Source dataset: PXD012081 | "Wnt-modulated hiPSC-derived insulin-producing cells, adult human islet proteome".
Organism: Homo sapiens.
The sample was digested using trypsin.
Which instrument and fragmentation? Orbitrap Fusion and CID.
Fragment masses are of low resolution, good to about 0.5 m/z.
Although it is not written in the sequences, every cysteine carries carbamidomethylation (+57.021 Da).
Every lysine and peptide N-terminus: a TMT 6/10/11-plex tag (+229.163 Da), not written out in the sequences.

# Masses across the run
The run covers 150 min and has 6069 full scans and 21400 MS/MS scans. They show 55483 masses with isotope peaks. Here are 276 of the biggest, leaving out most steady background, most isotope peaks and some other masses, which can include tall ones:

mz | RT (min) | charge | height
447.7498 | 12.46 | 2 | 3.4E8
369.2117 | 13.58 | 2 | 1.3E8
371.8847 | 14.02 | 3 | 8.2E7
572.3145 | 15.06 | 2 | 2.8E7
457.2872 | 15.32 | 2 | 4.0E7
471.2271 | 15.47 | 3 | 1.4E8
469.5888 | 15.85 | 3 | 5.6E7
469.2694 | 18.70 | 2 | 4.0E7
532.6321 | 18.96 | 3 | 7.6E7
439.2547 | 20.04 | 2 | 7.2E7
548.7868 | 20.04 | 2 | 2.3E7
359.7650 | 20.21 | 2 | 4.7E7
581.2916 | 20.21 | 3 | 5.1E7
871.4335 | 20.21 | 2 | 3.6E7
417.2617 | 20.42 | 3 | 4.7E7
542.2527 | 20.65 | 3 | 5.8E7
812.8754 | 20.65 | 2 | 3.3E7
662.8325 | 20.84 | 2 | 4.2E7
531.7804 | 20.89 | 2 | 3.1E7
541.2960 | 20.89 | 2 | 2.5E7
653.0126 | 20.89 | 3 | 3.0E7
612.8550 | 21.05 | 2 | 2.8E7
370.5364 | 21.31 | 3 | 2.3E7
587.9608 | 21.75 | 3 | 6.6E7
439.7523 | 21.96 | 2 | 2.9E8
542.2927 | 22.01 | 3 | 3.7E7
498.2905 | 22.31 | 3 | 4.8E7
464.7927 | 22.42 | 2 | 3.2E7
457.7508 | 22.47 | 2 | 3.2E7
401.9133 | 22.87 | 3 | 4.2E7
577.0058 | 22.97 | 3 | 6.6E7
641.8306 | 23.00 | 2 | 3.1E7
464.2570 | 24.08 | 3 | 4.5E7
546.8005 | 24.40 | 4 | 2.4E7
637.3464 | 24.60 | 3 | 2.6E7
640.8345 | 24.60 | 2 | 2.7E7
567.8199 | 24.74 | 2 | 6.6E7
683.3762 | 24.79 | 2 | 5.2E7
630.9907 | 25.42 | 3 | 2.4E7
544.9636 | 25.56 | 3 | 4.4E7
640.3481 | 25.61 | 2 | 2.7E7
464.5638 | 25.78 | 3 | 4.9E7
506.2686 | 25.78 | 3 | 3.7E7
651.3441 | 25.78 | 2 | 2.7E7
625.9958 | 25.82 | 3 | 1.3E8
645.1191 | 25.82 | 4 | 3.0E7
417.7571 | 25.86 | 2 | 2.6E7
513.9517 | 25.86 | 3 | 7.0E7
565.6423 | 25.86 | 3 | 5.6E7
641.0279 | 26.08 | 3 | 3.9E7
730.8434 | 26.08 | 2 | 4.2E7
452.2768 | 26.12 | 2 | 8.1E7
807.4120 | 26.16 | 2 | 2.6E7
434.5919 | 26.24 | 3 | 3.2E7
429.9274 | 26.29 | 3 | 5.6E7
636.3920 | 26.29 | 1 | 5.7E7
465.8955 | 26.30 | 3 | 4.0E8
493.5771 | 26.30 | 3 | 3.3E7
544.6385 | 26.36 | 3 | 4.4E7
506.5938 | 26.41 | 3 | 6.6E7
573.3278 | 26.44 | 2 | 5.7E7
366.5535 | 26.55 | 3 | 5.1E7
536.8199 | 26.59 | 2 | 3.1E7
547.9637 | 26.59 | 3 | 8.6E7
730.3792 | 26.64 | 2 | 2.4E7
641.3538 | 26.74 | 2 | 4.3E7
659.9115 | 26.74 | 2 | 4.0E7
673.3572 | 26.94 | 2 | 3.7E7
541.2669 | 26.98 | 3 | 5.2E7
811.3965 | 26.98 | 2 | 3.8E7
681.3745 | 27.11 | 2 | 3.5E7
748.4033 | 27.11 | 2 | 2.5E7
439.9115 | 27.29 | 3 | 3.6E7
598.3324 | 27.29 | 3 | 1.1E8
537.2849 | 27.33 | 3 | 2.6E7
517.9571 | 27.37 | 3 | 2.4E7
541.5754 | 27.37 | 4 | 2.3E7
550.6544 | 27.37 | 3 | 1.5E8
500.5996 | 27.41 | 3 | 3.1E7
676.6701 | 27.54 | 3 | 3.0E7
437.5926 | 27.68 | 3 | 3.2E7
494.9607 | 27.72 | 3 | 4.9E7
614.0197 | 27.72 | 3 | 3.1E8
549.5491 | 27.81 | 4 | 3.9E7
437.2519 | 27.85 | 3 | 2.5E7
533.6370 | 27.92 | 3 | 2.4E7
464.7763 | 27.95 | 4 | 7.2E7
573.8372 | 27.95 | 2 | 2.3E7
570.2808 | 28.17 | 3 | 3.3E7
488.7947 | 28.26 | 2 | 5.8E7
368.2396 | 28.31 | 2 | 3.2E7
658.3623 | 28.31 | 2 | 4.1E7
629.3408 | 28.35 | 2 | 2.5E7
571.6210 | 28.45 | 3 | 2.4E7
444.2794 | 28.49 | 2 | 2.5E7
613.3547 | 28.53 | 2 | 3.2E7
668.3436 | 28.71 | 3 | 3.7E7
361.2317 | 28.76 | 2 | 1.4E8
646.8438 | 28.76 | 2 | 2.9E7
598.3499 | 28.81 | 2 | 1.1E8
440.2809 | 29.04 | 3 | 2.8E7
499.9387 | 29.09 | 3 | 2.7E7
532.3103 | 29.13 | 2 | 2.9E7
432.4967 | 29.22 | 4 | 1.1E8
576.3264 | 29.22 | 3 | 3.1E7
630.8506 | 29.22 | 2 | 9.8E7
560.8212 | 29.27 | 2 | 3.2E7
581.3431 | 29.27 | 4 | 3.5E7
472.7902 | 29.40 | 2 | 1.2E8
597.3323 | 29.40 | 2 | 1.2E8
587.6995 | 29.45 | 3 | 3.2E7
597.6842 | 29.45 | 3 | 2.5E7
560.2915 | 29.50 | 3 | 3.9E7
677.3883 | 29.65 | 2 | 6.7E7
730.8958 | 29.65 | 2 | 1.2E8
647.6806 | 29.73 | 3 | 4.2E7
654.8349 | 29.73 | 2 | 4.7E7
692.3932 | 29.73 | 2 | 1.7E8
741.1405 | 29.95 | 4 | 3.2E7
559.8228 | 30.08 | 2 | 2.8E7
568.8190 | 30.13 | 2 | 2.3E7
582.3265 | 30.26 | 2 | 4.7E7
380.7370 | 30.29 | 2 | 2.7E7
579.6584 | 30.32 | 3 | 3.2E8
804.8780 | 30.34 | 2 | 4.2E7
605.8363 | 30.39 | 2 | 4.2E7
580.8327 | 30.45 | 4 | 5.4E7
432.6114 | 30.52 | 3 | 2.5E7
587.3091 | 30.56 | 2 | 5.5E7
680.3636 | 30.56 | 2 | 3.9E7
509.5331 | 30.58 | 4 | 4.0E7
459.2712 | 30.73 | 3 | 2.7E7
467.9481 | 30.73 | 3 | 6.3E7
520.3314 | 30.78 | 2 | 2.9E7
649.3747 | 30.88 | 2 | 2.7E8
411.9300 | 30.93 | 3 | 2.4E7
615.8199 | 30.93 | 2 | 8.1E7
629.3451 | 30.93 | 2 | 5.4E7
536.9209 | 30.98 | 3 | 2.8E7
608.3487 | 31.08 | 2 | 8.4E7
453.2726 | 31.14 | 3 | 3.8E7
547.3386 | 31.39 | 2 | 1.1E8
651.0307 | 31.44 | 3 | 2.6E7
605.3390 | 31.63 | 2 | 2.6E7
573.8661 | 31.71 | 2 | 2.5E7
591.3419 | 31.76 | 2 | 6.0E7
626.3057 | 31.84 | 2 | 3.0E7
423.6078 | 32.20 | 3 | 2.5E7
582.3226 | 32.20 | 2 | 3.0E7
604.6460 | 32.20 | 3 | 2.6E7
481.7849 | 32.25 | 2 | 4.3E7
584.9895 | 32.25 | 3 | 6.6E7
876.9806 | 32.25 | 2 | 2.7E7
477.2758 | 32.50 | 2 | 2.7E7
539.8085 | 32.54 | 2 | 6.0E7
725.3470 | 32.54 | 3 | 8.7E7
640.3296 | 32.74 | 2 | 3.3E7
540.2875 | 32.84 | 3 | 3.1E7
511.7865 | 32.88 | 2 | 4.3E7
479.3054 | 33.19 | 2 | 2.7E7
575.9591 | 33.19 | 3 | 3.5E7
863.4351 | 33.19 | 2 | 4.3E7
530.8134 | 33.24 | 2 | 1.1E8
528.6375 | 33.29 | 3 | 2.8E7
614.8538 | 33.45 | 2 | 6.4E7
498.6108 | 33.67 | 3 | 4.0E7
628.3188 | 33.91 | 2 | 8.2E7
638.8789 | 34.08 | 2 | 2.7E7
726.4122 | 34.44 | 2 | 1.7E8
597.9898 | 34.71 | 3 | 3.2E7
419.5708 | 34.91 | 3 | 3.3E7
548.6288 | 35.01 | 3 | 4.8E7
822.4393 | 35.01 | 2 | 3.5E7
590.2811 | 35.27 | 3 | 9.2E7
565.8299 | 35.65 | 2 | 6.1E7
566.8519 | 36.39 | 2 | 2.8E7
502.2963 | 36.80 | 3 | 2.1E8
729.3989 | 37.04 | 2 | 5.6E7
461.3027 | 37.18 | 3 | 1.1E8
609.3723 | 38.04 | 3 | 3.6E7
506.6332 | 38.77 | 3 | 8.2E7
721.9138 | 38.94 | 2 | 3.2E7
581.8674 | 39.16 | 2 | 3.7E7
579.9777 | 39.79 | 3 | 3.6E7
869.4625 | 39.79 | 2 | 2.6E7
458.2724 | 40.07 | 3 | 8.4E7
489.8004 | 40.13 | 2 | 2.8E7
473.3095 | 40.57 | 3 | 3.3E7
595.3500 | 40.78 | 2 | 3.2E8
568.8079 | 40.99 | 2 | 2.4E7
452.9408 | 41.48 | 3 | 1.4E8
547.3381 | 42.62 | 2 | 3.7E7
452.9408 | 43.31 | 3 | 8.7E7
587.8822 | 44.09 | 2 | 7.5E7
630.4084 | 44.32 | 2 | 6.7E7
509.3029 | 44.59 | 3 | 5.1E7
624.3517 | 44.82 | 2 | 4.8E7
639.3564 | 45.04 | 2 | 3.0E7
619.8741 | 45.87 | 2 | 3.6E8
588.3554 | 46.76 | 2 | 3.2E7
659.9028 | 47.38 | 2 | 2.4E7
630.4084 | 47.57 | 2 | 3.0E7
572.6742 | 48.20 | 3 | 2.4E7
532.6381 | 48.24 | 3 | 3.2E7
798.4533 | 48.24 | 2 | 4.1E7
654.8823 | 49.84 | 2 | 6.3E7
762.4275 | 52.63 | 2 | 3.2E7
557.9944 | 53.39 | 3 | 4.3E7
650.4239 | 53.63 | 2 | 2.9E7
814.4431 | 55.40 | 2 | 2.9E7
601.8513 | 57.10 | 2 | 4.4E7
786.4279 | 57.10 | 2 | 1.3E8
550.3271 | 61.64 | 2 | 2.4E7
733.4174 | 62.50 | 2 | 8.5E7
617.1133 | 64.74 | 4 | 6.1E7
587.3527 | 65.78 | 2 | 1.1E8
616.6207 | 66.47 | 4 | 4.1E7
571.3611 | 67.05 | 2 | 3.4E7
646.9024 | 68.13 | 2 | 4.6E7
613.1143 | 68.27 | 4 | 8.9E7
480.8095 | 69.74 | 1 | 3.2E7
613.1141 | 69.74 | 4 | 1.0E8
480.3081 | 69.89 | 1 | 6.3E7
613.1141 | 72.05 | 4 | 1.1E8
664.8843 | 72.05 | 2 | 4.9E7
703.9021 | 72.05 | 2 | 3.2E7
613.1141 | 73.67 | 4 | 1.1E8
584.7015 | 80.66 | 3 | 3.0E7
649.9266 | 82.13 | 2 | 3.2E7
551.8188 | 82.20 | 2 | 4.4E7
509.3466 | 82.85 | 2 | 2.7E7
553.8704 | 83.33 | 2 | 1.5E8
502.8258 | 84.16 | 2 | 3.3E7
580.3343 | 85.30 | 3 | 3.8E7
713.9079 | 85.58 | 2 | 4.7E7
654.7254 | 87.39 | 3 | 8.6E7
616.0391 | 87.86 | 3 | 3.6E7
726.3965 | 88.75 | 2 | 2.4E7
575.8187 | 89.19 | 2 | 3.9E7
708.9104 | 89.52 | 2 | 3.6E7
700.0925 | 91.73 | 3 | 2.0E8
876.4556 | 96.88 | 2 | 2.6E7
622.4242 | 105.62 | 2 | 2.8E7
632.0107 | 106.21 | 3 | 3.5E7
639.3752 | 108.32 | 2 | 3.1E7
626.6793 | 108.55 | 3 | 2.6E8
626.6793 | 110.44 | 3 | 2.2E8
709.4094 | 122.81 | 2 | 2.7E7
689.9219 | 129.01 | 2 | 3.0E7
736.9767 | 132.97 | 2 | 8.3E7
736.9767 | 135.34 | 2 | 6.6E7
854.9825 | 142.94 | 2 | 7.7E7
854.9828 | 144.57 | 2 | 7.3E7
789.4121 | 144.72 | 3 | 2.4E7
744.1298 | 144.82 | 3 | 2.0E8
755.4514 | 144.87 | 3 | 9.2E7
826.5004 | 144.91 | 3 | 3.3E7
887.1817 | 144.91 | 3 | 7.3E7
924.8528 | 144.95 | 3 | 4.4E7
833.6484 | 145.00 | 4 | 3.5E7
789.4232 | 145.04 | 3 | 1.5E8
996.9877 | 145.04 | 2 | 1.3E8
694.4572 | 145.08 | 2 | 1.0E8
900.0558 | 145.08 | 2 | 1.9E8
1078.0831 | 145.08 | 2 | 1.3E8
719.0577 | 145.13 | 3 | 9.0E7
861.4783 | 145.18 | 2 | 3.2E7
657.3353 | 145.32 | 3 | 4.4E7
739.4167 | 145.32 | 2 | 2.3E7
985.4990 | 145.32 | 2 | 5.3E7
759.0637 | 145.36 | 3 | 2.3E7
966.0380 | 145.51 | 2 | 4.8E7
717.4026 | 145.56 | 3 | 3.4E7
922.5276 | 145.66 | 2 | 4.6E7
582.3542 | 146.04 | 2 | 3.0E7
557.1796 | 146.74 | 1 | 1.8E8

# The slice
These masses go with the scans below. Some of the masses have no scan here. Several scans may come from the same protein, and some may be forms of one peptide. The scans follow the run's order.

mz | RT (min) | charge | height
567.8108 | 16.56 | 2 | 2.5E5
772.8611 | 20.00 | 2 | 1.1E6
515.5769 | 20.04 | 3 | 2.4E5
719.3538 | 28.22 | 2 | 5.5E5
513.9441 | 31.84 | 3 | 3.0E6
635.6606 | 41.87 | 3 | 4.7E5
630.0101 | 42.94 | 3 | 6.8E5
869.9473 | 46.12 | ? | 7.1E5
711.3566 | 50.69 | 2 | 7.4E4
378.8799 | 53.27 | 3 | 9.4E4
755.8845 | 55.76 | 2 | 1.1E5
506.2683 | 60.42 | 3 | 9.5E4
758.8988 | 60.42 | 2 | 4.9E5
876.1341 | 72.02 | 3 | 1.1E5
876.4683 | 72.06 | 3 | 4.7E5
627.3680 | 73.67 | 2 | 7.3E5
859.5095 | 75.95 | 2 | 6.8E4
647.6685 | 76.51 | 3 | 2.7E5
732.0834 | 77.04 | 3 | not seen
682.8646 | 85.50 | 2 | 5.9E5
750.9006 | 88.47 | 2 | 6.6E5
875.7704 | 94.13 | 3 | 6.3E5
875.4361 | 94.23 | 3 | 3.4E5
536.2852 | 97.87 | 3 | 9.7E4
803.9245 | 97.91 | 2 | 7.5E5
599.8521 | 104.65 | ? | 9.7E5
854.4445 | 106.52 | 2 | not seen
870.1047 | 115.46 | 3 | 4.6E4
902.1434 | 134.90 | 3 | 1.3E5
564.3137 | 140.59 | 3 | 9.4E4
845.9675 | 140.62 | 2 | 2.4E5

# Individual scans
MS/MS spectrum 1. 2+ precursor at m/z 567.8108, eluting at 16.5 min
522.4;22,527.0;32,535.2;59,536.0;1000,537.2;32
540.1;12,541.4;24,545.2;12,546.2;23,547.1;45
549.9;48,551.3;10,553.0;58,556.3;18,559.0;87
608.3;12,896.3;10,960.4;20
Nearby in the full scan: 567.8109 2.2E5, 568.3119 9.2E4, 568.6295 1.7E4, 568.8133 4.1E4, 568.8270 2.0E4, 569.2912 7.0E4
Marked peaks:
| m/z | ion |
|---|---|
| 559.0 | precursor-18(2+) |
Shortlist:
* NM[+15.9949]GVIAER 60%
From: Anoctamin-6 (ANO6, Q4KMQ2), if the peptide is right

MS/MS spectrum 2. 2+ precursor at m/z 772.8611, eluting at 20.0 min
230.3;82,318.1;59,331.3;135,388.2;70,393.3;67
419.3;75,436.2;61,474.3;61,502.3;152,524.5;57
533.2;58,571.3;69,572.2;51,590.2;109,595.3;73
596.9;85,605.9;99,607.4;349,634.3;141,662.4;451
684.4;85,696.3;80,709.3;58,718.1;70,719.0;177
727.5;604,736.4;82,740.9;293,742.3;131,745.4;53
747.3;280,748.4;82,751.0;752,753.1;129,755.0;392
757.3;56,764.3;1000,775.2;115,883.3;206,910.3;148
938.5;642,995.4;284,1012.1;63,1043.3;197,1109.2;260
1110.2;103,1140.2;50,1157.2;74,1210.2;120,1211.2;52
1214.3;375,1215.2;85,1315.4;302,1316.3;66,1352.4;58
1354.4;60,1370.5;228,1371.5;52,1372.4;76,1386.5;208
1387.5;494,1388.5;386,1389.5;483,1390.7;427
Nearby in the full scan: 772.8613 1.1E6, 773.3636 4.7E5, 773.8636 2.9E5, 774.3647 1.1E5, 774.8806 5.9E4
Marked peaks:
| m/z | ion |
|---|---|
| 436.2 | y_3 +TCR |
| 607.4 | y_5 +GN |
| 883.3 | y_7 +LY |
| 1043.3 | y_8 +C |
| 1214.3 | y_10 +GN |
| 331.3 | b_1 +T |
| 388.2 | b_2 +G |
| 502.3 | b_3 +N |
| 662.4 | b_4 +C |
| 775.2 | b_5 +L |
| 938.5 | b_6 +Y |
| 995.4 | b_7 +G |
| 1370.5 | b_10 +NTC |
| 318.1 | y_2-17 |
| 533.2 | y_4-17 |
| 590.2 | y_5-17 |
| 753.1 | y_6-17 |
| 757.3 | b_5-18 |
| 1352.4 | b_10-18 |
| 474.3 | a_3 |
| 634.3 | a_4 |
| 747.3 | a_5 |
| 910.3 | a_6 |
| 1215.2 | y_10 isotope |
| 1371.5 | b_10 isotope |
Shortlist:
* TGNCLYGNTCR 99%
From: Zinc finger CCCH domain-containing protein 13 (ZC3H13, Q5T200)

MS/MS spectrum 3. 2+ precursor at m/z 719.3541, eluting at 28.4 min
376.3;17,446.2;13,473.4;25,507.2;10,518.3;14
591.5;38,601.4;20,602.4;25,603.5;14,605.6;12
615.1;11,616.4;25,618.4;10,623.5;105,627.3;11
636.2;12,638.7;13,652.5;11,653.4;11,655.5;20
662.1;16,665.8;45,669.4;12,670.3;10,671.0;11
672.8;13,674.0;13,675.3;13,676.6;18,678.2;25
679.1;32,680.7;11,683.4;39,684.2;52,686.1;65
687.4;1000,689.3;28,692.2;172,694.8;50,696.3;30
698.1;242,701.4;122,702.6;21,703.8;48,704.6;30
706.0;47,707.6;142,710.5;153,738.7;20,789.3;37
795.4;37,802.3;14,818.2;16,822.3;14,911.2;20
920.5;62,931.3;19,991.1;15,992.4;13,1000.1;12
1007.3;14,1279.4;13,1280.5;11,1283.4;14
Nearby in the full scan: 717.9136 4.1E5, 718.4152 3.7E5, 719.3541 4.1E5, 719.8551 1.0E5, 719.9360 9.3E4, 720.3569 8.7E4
Marked peaks:
| m/z | ion |
|---|---|
| 616.4 | b_4 |
| 710.5 | precursor-18(2+) |
Shortlist:
* SEAVWENM[+15.9949]AR 90%
From: Intraflagellar transport protein 140 homolog (IFT140, Q96RY7)

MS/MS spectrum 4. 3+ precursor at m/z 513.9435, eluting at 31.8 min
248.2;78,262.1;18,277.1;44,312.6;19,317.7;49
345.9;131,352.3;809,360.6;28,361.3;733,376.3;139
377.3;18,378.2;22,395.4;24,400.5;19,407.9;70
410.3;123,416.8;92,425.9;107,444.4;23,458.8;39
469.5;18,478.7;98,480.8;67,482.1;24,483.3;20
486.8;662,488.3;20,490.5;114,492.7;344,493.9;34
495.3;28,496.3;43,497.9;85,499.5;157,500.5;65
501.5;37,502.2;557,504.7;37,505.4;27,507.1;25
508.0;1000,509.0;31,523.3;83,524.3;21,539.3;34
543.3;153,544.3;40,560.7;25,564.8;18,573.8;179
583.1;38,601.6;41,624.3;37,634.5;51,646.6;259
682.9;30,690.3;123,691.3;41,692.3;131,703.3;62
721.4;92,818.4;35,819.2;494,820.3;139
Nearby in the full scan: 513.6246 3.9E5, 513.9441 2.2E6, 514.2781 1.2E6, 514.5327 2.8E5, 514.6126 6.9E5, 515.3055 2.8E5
Marked peaks:
| m/z | ion |
|---|---|
| 376.3 | y_1 +K |
| 523.3 | y_2 +M[+15.9949] |
| 624.3 | y_3 +T |
| 721.4 | y_4 +P |
| 361.3 | y_4(2+) |
| 425.9 | y_5(2+) +E |
| 499.5 | y_6(2+) +M[+15.9949] |
| 543.3 | b_3 +DVV |
| 690.3 | b_4 +M[+15.9949] |
| 345.9 | b_4(2+) |
| 410.3 | b_5(2+) +E |
| 458.8 | b_6(2+) +P |
| 352.3 | y_4-18(2+) |
| 416.8 | y_5-18(2+) |
| 573.8 | b_8-18(2+) |
| 508.0 | precursor-18(3+) |
| 377.3 | y_1 isotope |
| 524.3 | y_2 isotope |
| 544.3 | b_3 isotope |
| 691.3 | b_4 isotope |
Shortlist:
* DVVM[+15.9949]EPTM[+15.9949]K 99%
From: RNA cytidine acetyltransferase (NAT10, Q9H0A0)

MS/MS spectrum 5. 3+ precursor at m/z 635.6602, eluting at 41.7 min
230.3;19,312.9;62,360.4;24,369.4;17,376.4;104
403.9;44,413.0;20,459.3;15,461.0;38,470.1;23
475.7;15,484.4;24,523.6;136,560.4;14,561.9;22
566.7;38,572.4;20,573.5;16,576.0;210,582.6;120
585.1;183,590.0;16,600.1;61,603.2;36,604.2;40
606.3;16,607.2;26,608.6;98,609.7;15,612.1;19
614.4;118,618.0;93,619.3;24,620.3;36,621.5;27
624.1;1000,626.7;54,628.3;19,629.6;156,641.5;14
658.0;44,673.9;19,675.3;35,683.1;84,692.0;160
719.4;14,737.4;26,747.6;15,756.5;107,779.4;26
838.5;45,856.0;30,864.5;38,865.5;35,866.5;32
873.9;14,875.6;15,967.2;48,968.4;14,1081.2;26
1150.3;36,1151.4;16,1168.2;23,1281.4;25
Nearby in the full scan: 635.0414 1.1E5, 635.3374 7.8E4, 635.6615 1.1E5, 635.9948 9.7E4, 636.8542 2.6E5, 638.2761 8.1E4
Marked peaks:
| m/z | ion |
|---|---|
| 376.4 | y_1 +K |
| 523.6 | y_2 +M[+15.9949] |
| 624.1 | y_3 +T |
| 312.9 | y_3(2+) |
| 737.4 | y_4 +L |
| 470.1 | y_6(2+) +NS |
| 675.3 | b_4 |
| 838.5 | b_5 +Y |
| 484.4 | b_6(2+) +E |
| 585.1 | b_8(2+) +NS |
| 692.0 | b_10(2+) +LT |
| 461.0 | y_6-18(2+) |
| 576.0 | b_8-18(2+) |
| 683.1 | b_10-18(2+) |
| 756.5 | b_11-18(2+) |
Shortlist:
* TQTDYENSLTM[+15.9949]K 99%
From: Anoctamin-6 (ANO6, Q4KMQ2)

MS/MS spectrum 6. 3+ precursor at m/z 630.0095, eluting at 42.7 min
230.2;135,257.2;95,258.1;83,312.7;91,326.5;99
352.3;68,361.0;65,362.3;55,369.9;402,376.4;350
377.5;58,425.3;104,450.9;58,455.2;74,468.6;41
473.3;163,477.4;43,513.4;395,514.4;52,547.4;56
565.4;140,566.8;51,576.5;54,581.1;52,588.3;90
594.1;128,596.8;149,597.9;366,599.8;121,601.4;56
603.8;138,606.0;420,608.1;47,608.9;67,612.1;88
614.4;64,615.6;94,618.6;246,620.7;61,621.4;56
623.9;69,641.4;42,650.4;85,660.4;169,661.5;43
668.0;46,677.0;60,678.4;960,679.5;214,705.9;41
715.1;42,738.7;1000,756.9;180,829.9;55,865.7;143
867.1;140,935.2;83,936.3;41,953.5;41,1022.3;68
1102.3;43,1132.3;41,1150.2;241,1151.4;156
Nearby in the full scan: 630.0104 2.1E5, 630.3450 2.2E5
Marked peaks:
| m/z | ion |
|---|---|
| 376.4 | y_1 +K |
| 513.4 | y_2 +H |
| 257.2 | y_2(2+) |
| 641.4 | y_3 +Q |
| 738.7 | y_4 +P |
| 369.9 | y_4(2+) |
| 953.5 | y_6 +SQ |
| 477.4 | y_6(2+) |
| 606.0 | y_8(2+) +PC |
| 705.9 | y_10(2+) +SI |
| 565.4 | b_3 +FTS |
| 678.4 | b_4 +I |
| 596.8 | y_8-18(2+) |
| 547.4 | b_3-18 |
| 660.4 | b_4-18 |
| 566.8 | b_8-18(2+) |
| 615.6 | b_9-18(2+) |
| 650.4 | a_4 |
| 514.4 | y_2 isotope |
| 661.5 | b_4-18 isotope |
| 679.5 | b_4 isotope |
Shortlist:
* FTSIPCSQPQHK 99%
From: Rho GTPase-activating protein 35 (ARHGAP35, Q9NRY4)

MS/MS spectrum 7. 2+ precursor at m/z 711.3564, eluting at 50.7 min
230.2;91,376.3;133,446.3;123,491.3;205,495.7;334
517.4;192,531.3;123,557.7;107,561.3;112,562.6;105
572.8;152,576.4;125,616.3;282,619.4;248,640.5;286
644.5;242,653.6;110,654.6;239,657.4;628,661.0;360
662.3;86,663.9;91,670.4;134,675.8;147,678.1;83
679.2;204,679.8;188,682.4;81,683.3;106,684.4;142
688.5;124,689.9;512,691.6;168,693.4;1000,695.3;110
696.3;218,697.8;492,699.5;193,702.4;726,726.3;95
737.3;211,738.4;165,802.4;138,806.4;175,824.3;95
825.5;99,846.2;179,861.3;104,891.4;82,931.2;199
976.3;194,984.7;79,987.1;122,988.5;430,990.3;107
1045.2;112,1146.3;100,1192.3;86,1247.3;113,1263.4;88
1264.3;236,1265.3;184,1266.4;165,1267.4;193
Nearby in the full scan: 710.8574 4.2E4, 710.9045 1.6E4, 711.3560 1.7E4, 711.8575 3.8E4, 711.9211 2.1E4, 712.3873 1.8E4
Marked peaks:
| m/z | ion |
|---|---|
| 491.3 | y_4 |
| 806.4 | y_6 +WE |
| 976.3 | y_8 +AV |
| 446.3 | b_2 +SE |
| 517.4 | b_3 +A |
| 616.3 | b_4 +V |
| 802.4 | b_5 +W |
| 702.4 | precursor-18(2+) |
Shortlist:
* SEAVWENMAR 90%
From: Intraflagellar transport protein 140 homolog (IFT140, Q96RY7)

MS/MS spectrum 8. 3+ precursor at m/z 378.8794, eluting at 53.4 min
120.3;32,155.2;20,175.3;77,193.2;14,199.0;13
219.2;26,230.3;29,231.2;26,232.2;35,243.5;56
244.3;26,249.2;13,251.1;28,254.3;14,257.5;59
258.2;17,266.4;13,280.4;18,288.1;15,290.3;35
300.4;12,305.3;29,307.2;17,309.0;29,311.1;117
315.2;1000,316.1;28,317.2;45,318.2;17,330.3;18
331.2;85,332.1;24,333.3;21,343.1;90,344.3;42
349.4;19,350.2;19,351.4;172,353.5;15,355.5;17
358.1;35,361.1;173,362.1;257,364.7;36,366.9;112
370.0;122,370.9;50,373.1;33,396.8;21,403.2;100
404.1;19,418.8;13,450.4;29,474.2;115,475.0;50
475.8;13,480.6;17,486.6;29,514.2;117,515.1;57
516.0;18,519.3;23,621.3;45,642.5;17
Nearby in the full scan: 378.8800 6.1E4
Marked peaks:
| m/z | ion |
|---|---|
| 290.3 | y_2 +DR |
| 403.2 | y_3 +I |
| 474.2 | y_4 +A |
| 621.3 | y_5 +F |
| 311.1 | y_5(2+) |
| 514.2 | b_2 +FH |
| 331.2 | b_3(2+) +F |
| 366.9 | b_4(2+) +A |
| 404.1 | y_3 isotope |
| 475.0 | y_4 isotope |
Shortlist:
* FHFAIDR 50%
* RQM[+15.9949]ALDR 5%
Another sequence also explains some of the peaks.

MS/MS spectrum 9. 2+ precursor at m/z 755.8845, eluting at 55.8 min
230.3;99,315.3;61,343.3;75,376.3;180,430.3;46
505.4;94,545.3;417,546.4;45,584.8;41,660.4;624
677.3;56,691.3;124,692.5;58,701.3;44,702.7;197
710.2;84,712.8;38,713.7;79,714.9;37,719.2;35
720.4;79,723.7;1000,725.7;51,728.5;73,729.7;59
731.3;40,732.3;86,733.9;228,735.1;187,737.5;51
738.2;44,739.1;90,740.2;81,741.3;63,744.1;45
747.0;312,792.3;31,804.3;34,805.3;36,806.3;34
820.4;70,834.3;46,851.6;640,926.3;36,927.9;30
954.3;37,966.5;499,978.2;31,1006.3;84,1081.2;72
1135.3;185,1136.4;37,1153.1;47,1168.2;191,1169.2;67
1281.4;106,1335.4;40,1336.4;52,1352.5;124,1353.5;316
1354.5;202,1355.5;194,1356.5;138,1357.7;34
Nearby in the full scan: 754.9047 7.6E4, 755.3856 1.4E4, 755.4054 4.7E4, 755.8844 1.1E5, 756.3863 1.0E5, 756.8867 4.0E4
Marked peaks:
| m/z | ion |
|---|---|
| 376.3 | y_1 +K |
| 505.4 | y_2 +E |
| 691.3 | y_3 +W |
| 851.6 | y_4 +C |
| 966.5 | y_5 +D |
| 584.8 | y_7(2+) +SD |
| 343.3 | b_1 +L |
| 430.3 | b_2 +S |
| 545.3 | b_3 +D |
| 660.4 | b_4 +D |
| 820.4 | b_5 +C |
| 1006.3 | b_6 +W |
| 1135.3 | b_7 +E |
| 315.3 | a_1 |
| 747.0 | precursor-18(2+) |
| 546.4 | b_3 isotope |
| 692.5 | y_3 isotope |
| 1136.4 | b_7 isotope |
Shortlist:
* LSDDCWEK 99%
From: Monocyte to macrophage differentiation factor (MMD, Q15546)

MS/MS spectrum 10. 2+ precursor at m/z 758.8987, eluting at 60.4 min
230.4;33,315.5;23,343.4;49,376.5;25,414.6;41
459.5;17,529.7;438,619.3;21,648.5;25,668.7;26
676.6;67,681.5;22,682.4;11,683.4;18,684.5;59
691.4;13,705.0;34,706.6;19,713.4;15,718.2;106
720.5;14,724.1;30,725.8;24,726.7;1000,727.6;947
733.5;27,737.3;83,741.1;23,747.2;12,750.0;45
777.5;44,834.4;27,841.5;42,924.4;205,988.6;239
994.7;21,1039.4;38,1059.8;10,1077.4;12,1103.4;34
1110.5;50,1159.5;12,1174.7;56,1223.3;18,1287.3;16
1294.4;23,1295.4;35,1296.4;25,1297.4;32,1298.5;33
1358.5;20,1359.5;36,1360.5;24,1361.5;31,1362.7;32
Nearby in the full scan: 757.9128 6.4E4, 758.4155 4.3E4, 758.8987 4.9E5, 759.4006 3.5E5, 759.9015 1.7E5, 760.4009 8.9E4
Marked peaks:
| m/z | ion |
|---|---|
| 376.5 | y_1 +K |
| 683.4 | y_3 +CM[+15.9949] |
| 841.5 | y_5 +GT |
| 988.6 | y_6 +F |
| 1174.7 | y_8 +AD |
| 343.4 | b_1 +L |
| 414.6 | b_2 +A |
| 529.7 | b_3 +D |
| 676.6 | b_4 +F |
| 733.5 | b_5 +G |
| 834.4 | b_6 +T |
| 994.7 | b_7 +C |
| 315.5 | a_1 |
| 648.5 | a_4 |
| 750.0 | precursor-18(2+) |
Shortlist:
* LADFGTCM[+15.9949]K 99%
From: Rho-associated protein kinase 2 (ROCK2, O75116) (or a close relative)

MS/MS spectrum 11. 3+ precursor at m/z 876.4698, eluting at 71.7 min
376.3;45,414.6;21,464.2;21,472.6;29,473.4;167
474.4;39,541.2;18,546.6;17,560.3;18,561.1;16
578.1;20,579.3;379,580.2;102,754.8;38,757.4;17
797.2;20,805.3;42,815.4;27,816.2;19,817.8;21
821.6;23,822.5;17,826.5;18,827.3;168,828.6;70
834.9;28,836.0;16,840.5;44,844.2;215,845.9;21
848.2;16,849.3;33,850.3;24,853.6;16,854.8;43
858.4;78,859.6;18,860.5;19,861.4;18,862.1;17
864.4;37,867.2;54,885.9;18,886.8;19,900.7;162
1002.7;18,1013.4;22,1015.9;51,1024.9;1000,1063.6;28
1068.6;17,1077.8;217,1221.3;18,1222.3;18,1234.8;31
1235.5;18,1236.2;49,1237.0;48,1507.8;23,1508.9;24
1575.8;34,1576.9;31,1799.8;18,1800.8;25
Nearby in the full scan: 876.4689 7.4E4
Marked peaks:
| m/z | ion |
|---|---|
| 376.3 | y_1 +K |
| 473.4 | y_2 +P |
| 827.3 | y_5 +PQE |
| 1507.8 | y_13 |
| 754.8 | y_13(2+) |
| 1024.9 | y_18(2+) |
| 464.2 | b_2 +SF |
| 579.3 | b_3 +D |
| 815.4 | b_14(2+) |
| 844.2 | b_15(2+) +G |
| 900.7 | b_16(2+) +L |
| 1013.4 | b_18(2+) +PQ |
| 1077.8 | b_19(2+) +E |
| 834.9 | b_15-18(2+) |
| 474.4 | y_2 isotope |
| 580.2 | b_3 isotope |
| 1508.9 | y_13 isotope |
Shortlist:
* SFDPSAREPPGSTAGLPQEPK at M+1 99%
From: Death-inducer obliterator 1 (DIDO1, Q9BTC0)

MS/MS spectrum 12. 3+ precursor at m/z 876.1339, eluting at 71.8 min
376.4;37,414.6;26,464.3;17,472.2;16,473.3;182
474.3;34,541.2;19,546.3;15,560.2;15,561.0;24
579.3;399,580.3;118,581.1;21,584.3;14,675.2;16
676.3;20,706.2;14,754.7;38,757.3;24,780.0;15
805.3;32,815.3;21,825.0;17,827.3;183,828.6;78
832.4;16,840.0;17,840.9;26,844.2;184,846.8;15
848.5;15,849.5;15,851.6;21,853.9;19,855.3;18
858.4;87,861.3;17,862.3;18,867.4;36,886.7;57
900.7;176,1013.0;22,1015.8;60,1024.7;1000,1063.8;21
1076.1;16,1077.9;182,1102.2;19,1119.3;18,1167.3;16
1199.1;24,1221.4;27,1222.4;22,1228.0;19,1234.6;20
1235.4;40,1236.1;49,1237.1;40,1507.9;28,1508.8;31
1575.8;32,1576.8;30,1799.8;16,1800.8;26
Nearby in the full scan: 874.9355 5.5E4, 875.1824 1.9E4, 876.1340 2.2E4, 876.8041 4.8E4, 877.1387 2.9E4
Marked peaks:
| m/z | ion |
|---|---|
| 376.4 | y_1 +K |
| 473.3 | y_2 +P |
| 827.3 | y_5 +PQE |
| 414.6 | y_5(2+) |
| 1507.9 | y_13 |
| 754.7 | y_13(2+) |
| 1024.7 | y_18(2+) |
| 579.3 | b_3 +SFD |
| 676.3 | b_4 +P |
| 815.3 | b_14(2+) |
| 844.2 | b_15(2+) +G |
| 900.7 | b_16(2+) +L |
| 1013.0 | b_18(2+) +PQ |
| 1077.9 | b_19(2+) +E |
| 1015.8 | y_18-18(2+) |
| 474.3 | y_2 isotope |
| 580.3 | b_3 isotope |
| 1508.8 | y_13 isotope |
Shortlist:
* SFDPSAREPPGSTAGLPQEPK 99%
From: Death-inducer obliterator 1 (DIDO1, Q9BTC0)

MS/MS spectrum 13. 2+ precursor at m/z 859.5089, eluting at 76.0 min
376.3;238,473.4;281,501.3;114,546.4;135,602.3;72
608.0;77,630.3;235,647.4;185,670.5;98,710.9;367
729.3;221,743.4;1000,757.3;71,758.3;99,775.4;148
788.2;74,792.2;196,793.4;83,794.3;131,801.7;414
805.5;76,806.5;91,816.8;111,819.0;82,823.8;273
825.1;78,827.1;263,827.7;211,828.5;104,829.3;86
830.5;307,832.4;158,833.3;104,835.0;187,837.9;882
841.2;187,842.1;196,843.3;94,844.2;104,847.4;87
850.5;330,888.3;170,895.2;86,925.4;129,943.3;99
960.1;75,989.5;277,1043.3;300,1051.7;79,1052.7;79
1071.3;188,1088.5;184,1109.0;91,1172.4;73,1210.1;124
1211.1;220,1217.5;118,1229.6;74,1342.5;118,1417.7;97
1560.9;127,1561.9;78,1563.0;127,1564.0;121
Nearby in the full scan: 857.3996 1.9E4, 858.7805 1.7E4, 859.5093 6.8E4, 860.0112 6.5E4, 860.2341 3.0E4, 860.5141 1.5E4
Marked peaks:
| m/z | ion |
|---|---|
| 376.3 | y_1 +K |
| 546.4 | y_3 +GI |
| 647.4 | y_4 +T |
| 775.4 | y_5 +Q |
| 888.3 | y_6 +L |
| 989.5 | y_7 +T |
| 1088.5 | y_8 +V |
| 1217.5 | y_9 +E |
| 1417.7 | y_11 +AE |
| 501.3 | b_3 +AAE |
| 729.3 | b_5 +EV |
| 830.5 | b_6 +T |
| 943.3 | b_7 +L |
| 1071.3 | b_8 +Q |
| 1172.4 | b_9 +T |
| 1229.6 | b_10 +G |
| 1342.5 | b_11 +I |
| 757.3 | y_5-18 |
| 758.3 | y_5-17 |
| 925.4 | b_7-18 |
| 473.4 | a_3 |
| 602.3 | a_4 |
| 630.3 | b_4 or y_4-17 |
| 850.5 | precursor-18(2+) |
Shortlist:
* AAEEVTLQTGIK 99%
From: Methionine synthase (MTR, Q99707)

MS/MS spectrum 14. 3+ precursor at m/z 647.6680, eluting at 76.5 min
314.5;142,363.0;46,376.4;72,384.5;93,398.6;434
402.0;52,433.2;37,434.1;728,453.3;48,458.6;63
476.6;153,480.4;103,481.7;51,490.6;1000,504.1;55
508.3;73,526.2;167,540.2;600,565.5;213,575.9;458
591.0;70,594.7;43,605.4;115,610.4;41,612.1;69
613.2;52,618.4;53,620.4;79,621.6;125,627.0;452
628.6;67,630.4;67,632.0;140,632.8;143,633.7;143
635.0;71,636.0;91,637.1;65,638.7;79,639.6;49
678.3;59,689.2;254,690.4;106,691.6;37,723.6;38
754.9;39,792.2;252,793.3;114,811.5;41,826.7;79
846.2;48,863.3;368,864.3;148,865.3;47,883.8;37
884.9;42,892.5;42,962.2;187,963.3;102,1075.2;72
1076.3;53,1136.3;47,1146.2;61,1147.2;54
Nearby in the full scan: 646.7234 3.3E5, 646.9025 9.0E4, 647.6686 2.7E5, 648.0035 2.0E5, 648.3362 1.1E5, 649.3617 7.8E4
Marked peaks:
| m/z | ion |
|---|---|
| 678.3 | y_5 |
| 792.2 | y_6 +N |
| 863.3 | y_7 +A |
| 962.2 | y_8 +V |
| 480.4 | b_2 +IH |
| 627.0 | b_3 +M[+15.9949] |
| 314.5 | b_3(2+) |
| 398.6 | b_5(2+) +PA |
| 434.1 | b_6(2+) +A |
| 490.6 | b_7(2+) +L |
| 540.2 | b_8(2+) +V |
| 632.8 | b_10(2+) +AN |
| 689.2 | b_11(2+) +L |
| 793.3 | y_6 isotope |
| 864.3 | y_7 isotope |
| 963.3 | y_8 isotope |
Shortlist:
* IHM[+15.9949]PAALVANLCDDR 99%
From: Choline dehydrogenase, mitochondrial (CHDH, Q8NE62)

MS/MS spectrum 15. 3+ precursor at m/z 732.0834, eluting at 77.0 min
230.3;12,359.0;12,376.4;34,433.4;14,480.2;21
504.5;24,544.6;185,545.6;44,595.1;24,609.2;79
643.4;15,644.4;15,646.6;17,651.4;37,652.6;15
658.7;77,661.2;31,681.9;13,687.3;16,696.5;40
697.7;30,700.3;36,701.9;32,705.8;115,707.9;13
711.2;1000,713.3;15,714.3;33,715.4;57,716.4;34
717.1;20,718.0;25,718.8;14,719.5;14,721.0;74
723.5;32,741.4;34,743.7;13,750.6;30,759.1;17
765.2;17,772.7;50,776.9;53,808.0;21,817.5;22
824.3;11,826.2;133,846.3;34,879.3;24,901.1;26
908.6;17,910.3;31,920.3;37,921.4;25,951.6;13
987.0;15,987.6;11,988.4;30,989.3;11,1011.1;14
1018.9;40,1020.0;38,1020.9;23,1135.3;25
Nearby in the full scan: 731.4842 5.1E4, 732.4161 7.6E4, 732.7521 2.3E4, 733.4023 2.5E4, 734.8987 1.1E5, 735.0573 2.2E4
Marked peaks:
| m/z | ion |
|---|---|
| 376.4 | y_1 +K |
| 504.5 | y_2 +Q |
| 651.4 | y_3 +F |
| 544.6 | b_5(2+) |
| 715.4 | b_8(2+) +EVN |
| 772.7 | b_9(2+) +N |
| 652.6 | y_3 isotope |
Shortlist:
* KELEEEVNNFQK 99%
From: Septin-11 (SEPTIN11, Q9NVA2)

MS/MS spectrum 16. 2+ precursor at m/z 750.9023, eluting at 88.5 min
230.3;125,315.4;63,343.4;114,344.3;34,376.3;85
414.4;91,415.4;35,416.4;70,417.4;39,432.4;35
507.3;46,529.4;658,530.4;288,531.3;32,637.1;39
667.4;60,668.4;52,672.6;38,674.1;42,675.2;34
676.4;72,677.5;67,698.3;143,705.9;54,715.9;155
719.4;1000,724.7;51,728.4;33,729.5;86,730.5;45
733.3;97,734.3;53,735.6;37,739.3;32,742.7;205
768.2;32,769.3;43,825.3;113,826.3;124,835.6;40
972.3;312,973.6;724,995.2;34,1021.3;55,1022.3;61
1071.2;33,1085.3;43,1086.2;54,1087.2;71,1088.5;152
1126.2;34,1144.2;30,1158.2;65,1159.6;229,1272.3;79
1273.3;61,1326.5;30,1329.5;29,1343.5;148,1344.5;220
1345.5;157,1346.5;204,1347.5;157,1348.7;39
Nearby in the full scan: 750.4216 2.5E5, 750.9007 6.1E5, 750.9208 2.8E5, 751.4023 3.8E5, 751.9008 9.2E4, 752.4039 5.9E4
Against scan 10, this peptide measures about 15.99 Da lighter. Recurring here: that scan's b_1, b_2, b_3, b_4, b_5 and y_1. Moved by the same mass: scan 10's y_3 to 667.4, y_5 to 825.3, y_6 to 972.3.
Marked peaks:
| m/z | ion |
|---|---|
| 376.3 | y_1 +K |
| 507.3 | y_2 +M |
| 667.4 | y_3 +C |
| 825.3 | y_5 +GT |
| 972.3 | y_6 +F |
| 343.4 | b_1 +L |
| 414.4 | b_2 +A |
| 529.4 | b_3 +D |
| 676.4 | b_4 +F |
| 733.3 | b_5 +G |
| 315.4 | a_1 |
| 415.4 | b_2 isotope |
| 530.4 | b_3 isotope |
| 734.3 | b_5 isotope |
Shortlist:
* LADFGTCMK 99%
From: Rho-associated protein kinase 2 (ROCK2, O75116) (or a close relative)

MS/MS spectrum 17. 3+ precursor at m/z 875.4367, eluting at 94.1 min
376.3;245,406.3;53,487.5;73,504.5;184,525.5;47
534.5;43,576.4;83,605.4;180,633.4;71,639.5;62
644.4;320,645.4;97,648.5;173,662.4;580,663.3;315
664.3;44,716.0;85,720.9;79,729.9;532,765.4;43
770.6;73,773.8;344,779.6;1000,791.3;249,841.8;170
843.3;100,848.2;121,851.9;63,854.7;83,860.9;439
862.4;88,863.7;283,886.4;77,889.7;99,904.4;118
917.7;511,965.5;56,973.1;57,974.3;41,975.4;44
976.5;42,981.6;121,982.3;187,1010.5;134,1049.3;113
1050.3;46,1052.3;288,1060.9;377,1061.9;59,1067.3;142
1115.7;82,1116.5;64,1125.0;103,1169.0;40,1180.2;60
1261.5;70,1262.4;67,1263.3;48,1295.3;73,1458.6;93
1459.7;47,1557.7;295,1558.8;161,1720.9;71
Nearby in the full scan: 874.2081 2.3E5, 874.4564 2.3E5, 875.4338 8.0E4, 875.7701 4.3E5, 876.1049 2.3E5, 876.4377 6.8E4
Marked peaks:
| m/z | ion |
|---|---|
| 376.3 | y_1 +K |
| 504.5 | y_2 +Q |
| 605.4 | y_3 +T |
| 662.4 | y_4 +G |
| 791.3 | y_5 +E |
| 904.4 | y_6 +L |
| 1067.3 | y_7 +Y |
| 534.5 | y_7(2+) |
| 981.6 | y_14(2+) |
| 576.4 | b_3 +M[+15.9949]QA |
| 648.5 | b_9(2+) |
| 1458.6 | b_10 +Y |
| 729.9 | b_10(2+) |
| 1557.7 | b_11 +V |
| 779.6 | b_11(2+) |
| 1720.9 | b_12 +Y |
| 860.9 | b_12(2+) |
| 917.7 | b_13(2+) +L |
| 982.3 | b_14(2+) +E |
| 1010.5 | b_15(2+) +G |
| 644.4 | y_4-18 |
| 886.4 | y_6-18 |
| 1115.7 | y_17-18(2+) |
| 639.5 | b_9-18(2+) |
| 720.9 | b_10-18(2+) |
| 851.9 | b_12-18(2+) |
| 1060.9 | b_16(2+) or y_16(2+) |
| 1125.0 | b_17(2+) or y_17(2+) |
| 645.4 | y_4-18 isotope |
| 1459.7 | b_10 isotope |
| 1558.8 | b_11 isotope |
Shortlist:
* M[+15.9949]QASPEYQDYVYLEGTQK 99%
From: Rho GTPase-activating protein 35 (ARHGAP35, Q9NRY4)

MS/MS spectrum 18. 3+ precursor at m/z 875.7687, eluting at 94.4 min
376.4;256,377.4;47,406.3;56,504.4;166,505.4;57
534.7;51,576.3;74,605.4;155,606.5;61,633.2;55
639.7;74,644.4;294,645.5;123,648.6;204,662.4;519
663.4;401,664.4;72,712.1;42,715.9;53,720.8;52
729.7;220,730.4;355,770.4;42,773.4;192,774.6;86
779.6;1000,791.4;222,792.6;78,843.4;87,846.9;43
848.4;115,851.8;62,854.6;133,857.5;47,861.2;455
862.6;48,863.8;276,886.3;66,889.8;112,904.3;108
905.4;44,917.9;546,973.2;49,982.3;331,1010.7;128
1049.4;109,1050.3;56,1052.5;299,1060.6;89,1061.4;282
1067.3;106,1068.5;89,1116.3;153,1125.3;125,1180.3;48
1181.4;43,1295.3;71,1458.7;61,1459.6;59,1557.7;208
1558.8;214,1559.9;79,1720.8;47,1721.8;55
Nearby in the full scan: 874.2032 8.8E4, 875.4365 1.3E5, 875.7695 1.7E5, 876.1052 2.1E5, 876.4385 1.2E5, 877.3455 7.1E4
Marked peaks:
| m/z | ion |
|---|---|
| 376.4 | y_1 +K |
| 504.4 | y_2 +Q |
| 605.4 | y_3 +T |
| 662.4 | y_4 +G |
| 791.4 | y_5 +E |
| 1060.6 | y_16(2+) |
| 576.3 | b_3 +M[+15.9949]QA |
| 1052.5 | b_7 |
| 648.6 | b_9(2+) +QD |
| 1458.7 | b_10 +Y |
| 729.7 | b_10(2+) |
| 1557.7 | b_11 +V |
| 779.6 | b_11(2+) |
| 1720.8 | b_12 +Y |
| 861.2 | b_12(2+) |
| 917.9 | b_13(2+) +L |
| 982.3 | b_14(2+) +E |
| 1010.7 | b_15(2+) +G |
| 1061.4 | b_16(2+) +T |
| 1125.3 | b_17(2+) +Q |
| 644.4 | y_4-18 |
| 773.4 | y_5-18 |
| 720.8 | b_10-18(2+) |
| 770.4 | b_11-18(2+) |
| 851.8 | b_12-18(2+) |
| 1116.3 | b_17-18(2+) or y_17-17(2+) |
| 377.4 | y_1 isotope |
| 505.4 | y_2 isotope |
| 606.5 | y_3 isotope |
| 645.5 | y_4-18 isotope |
| 1459.6 | b_10 isotope |
| 1558.8 | b_11 isotope |
| 1721.8 | b_12 isotope |
Shortlist:
* M[+15.9949]QASPEYQDYVYLEGTQK at M+1 85%
From: Rho GTPase-activating protein 35 (ARHGAP35, Q9NRY4)

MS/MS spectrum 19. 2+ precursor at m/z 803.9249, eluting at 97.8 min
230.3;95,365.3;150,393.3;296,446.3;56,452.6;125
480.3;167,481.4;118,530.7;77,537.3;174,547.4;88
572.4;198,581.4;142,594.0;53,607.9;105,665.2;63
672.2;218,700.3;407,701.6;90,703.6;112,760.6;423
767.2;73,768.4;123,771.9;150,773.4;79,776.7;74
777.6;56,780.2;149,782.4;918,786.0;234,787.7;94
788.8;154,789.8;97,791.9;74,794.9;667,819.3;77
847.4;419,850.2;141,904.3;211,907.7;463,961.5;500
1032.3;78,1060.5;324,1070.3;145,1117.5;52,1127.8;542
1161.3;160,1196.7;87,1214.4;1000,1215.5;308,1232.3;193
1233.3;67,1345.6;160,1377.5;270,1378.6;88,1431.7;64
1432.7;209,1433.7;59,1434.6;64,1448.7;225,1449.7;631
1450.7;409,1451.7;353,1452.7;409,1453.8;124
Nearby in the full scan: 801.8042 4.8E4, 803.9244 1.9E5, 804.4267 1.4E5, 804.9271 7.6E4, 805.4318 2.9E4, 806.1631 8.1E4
Marked peaks:
| m/z | ion |
|---|---|
| 446.3 | y_4 |
| 547.4 | y_5 +T |
| 703.6 | y_7 +GV |
| 760.6 | y_8 +G |
| 907.7 | y_9 +F |
| 1127.8 | y_11 +GY |
| 1214.4 | y_12 +S |
| 607.9 | y_12(2+) |
| 393.3 | b_1 +Y |
| 480.3 | b_2 +S |
| 537.3 | b_3 +G |
| 700.3 | b_4 +Y |
| 847.4 | b_5 +F |
| 904.3 | b_6 +G |
| 961.5 | b_7 +G |
| 1060.5 | b_8 +V |
| 1345.6 | b_11 +TAL |
| 1432.7 | b_12 +S |
| 1196.7 | y_12-18 |
| 365.3 | a_1 |
| 672.2 | a_4 |
| 819.3 | a_5 |
| 794.9 | precursor-18(2+) |
| 1215.5 | y_12 isotope |
| 1433.7 | b_12 isotope |
Shortlist:
* YSGYFGGVTALSR 99%
From: Beta-1,4-galactosyltransferase 4 (B4GALT4, O60513)

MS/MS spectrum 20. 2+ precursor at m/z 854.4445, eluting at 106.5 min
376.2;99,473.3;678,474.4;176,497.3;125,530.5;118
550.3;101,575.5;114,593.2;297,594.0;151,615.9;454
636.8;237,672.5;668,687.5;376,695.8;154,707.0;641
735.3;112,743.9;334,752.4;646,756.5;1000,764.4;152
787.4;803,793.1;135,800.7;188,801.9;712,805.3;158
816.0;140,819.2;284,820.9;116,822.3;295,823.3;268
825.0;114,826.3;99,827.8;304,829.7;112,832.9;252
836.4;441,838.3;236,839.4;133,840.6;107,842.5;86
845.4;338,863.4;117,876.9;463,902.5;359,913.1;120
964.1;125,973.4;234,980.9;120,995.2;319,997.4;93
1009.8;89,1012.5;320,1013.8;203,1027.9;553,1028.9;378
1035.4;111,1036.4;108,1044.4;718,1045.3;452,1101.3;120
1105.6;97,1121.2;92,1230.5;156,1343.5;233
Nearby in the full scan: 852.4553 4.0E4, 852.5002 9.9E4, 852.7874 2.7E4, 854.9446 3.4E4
Marked peaks:
| m/z | ion |
|---|---|
| 735.3 | y_6 |
| 863.4 | y_7 +Q |
| 973.4 | b_7 |
| 1230.5 | b_9 +QE |
| 1343.5 | b_10 +L |
| 530.5 | a_3 |
Shortlist:
* LSQSSIQQELCVS 90%
From: Zinc finger CCCH domain-containing protein 13 (ZC3H13, Q5T200)

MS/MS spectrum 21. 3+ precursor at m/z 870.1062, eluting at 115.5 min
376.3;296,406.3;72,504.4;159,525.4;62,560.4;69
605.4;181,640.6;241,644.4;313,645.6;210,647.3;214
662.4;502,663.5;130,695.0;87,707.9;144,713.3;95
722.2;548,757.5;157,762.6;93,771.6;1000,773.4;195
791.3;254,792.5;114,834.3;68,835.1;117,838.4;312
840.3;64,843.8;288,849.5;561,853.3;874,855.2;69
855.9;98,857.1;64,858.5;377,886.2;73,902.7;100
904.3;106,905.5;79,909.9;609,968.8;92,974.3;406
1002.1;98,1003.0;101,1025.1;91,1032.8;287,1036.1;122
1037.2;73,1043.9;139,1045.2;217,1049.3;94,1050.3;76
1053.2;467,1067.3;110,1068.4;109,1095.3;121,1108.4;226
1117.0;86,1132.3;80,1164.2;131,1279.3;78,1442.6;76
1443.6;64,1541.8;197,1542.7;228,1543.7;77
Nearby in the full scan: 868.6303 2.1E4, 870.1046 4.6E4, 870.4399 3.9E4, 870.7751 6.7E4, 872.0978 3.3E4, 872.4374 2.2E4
Compared with scan 17, this peptide measures about 15.99 Da lighter. Recurring here: scan 17's y_1, y_2, y_3, y_4 and y_5. Moved by the same mass, divided by the ion's charge: that scan's b_3 to 560.4, b_9(2+) to 640.6, b_10 to 1442.6, b_10(2+) to 722.2, b_11 to 1541.8.
Marked peaks:
| m/z | ion |
|---|---|
| 376.3 | y_1 +K |
| 504.4 | y_2 +Q |
| 605.4 | y_3 +T |
| 662.4 | y_4 +G |
| 791.3 | y_5 +E |
| 1025.1 | y_15(2+) |
| 560.4 | b_3 +MQA |
| 647.3 | b_4 +S |
| 640.6 | b_9(2+) |
| 1442.6 | b_10 +Y |
| 722.2 | b_10(2+) |
| 1541.8 | b_11 +V |
| 771.6 | b_11(2+) |
| 853.3 | b_12(2+) +Y |
| 909.9 | b_13(2+) +L |
| 974.3 | b_14(2+) +E |
| 1053.2 | b_16(2+) +GT |
| 1117.0 | b_17(2+) +Q |
| 644.4 | y_4-18 |
| 773.4 | y_5-18 |
| 762.6 | b_11-18(2+) |
| 663.5 | y_4 isotope |
| 792.5 | y_5 isotope |
| 1443.6 | b_10 isotope |
| 1542.7 | b_11 isotope |
Shortlist:
* MQASPEYQDYVYLEGTQK 99%
From: Rho GTPase-activating protein 35 (ARHGAP35, Q9NRY4)

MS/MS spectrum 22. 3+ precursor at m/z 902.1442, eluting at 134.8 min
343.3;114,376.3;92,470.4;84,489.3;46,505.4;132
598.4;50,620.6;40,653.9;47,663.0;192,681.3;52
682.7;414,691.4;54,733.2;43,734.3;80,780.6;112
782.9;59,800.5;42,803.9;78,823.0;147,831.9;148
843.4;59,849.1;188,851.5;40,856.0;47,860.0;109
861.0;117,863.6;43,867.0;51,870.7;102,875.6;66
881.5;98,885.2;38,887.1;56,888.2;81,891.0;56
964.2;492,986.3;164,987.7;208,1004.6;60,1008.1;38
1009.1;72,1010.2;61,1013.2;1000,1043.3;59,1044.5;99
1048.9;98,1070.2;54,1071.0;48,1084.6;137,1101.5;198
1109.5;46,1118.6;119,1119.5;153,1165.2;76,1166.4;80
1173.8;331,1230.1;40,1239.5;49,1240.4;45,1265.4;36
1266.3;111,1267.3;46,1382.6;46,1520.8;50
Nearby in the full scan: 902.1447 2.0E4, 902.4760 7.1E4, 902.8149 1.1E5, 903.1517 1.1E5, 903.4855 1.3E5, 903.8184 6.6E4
Marked peaks:
| m/z | ion |
|---|---|
| 376.3 | y_1 +K |
| 489.3 | y_2 +L |
| 505.4 | y_6(2+) |
| 782.9 | y_11(2+) |
| 831.9 | y_12(2+) +P |
| 860.0 | y_13(2+) +G |
| 343.3 | b_1 +L |
| 620.6 | b_10(2+) |
| 1165.2 | b_19(2+) |
| 1008.1 | y_16-18(2+) |
| 986.3 | b_16(2+) or b_7 |
Shortlist:
* LESLSQVGPVNENVM[+15.9949]EEDLK 99%
From: Zinc finger protein 638 (ZNF638, Q14966)

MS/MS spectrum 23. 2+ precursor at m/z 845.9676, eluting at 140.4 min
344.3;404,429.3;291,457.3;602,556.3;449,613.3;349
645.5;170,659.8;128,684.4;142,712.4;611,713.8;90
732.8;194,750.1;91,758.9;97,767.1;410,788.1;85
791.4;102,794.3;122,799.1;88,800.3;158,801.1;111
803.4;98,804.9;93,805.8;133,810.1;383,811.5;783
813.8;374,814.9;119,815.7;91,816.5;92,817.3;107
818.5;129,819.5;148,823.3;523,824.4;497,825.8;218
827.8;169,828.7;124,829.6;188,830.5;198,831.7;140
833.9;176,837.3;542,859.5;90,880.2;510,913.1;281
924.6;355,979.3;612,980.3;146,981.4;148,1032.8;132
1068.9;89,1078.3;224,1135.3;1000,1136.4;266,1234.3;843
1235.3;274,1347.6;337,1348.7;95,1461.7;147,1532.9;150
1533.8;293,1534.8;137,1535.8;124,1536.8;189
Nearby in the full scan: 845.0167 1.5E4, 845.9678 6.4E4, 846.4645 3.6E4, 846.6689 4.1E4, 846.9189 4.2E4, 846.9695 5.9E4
Marked peaks:
| m/z | ion |
|---|---|
| 767.1 | y_6 |
| 880.2 | y_7 +L |
| 979.3 | y_8 +V |
| 1078.3 | y_9 +V |
| 1135.3 | y_10 +G |
| 1234.3 | y_11 +V |
| 1347.6 | y_12 +I |
| 344.3 | b_1 +N |
| 457.3 | b_2 +I |
| 556.3 | b_3 +V |
| 613.3 | b_4 +G |
| 712.4 | b_5 +V |
| 811.5 | b_6 +V |
| 924.6 | b_7 +L |
| 981.4 | b_8 +G |
| 794.3 | b_6-17 |
| 429.3 | a_2 |
| 684.4 | a_5 |
| 837.3 | precursor-18(2+) |
| 980.3 | y_8 isotope |
| 1136.4 | y_10 isotope |
| 1235.3 | y_11 isotope |
| 1348.7 | y_12 isotope |
Shortlist:
* NIVGVVLGCNNFR 99%
From: Methionine synthase (MTR, Q99707)

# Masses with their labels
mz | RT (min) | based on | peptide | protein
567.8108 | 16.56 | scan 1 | NM[+15.9949]GVIAER (uncertain) | ANO6, if the peptide is right
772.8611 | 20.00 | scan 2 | TGNCLYGNTCR | ZC3H13
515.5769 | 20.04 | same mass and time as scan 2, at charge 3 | TGNCLYGNTCR | ZC3H13
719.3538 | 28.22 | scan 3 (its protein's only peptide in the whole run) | SEAVWENM[+15.9949]AR | IFT140 (rests on one peptide)
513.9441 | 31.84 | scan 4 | DVVM[+15.9949]EPTM[+15.9949]K | NAT10
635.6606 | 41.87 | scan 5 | TQTDYENSLTM[+15.9949]K | ANO6
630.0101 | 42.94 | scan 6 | FTSIPCSQPQHK | ARHGAP35
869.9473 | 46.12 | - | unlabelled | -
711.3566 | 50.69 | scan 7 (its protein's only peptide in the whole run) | SEAVWENMAR | IFT140 (rests on one peptide)
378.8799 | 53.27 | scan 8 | FHFAIDR (uncertain) | -
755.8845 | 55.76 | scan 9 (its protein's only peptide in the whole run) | LSDDCWEK | MMD (rests on one peptide)
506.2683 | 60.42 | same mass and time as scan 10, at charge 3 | LADFGTCM[+15.9949]K | ROCK2 (or a close relative)
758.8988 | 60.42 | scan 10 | LADFGTCM[+15.9949]K | ROCK2 (or a close relative)
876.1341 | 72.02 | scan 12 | SFDPSAREPPGSTAGLPQEPK | DIDO1
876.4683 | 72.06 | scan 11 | SFDPSAREPPGSTAGLPQEPK at M+1 | DIDO1
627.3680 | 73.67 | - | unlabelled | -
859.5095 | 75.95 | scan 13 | AAEEVTLQTGIK | MTR
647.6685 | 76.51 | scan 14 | IHM[+15.9949]PAALVANLCDDR | CHDH
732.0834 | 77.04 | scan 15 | KELEEEVNNFQK | SEPTIN11
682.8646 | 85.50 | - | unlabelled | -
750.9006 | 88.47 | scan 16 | LADFGTCMK | ROCK2 (or a close relative)
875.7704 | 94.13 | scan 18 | M[+15.9949]QASPEYQDYVYLEGTQK at M+1 | ARHGAP35
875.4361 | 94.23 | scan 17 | M[+15.9949]QASPEYQDYVYLEGTQK | ARHGAP35
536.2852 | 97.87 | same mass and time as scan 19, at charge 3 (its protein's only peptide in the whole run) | YSGYFGGVTALSR | B4GALT4 (rests on one peptide)
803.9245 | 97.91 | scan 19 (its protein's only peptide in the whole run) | YSGYFGGVTALSR | B4GALT4 (rests on one peptide)
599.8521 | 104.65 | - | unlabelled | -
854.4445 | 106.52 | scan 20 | LSQSSIQQELCVS | ZC3H13
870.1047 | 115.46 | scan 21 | MQASPEYQDYVYLEGTQK | ARHGAP35
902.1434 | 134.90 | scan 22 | LESLSQVGPVNENVM[+15.9949]EEDLK | ZNF638
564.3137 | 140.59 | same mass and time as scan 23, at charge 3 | NIVGVVLGCNNFR | MTR
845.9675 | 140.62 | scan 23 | NIVGVVLGCNNFR | MTR

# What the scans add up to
- Scans 2 and 20: 2 peptides of Zinc finger CCCH domain-containing protein 13 (ZC3H13, Q5T200). These scans cover residues 48-58 and 1656-1668 of its 1668 residues.
- Scans 6, 17, 18 and 21: 2 peptides of Rho GTPase-activating protein 35 (ARHGAP35, Q9NRY4). These scans cover residues 299-316 and 919-930 of its 1499 residues.
- Scans 13 and 23: 2 peptides of Methionine synthase (MTR, Q99707). These scans cover residues 128-139 and 790-802 of its 1265 residues.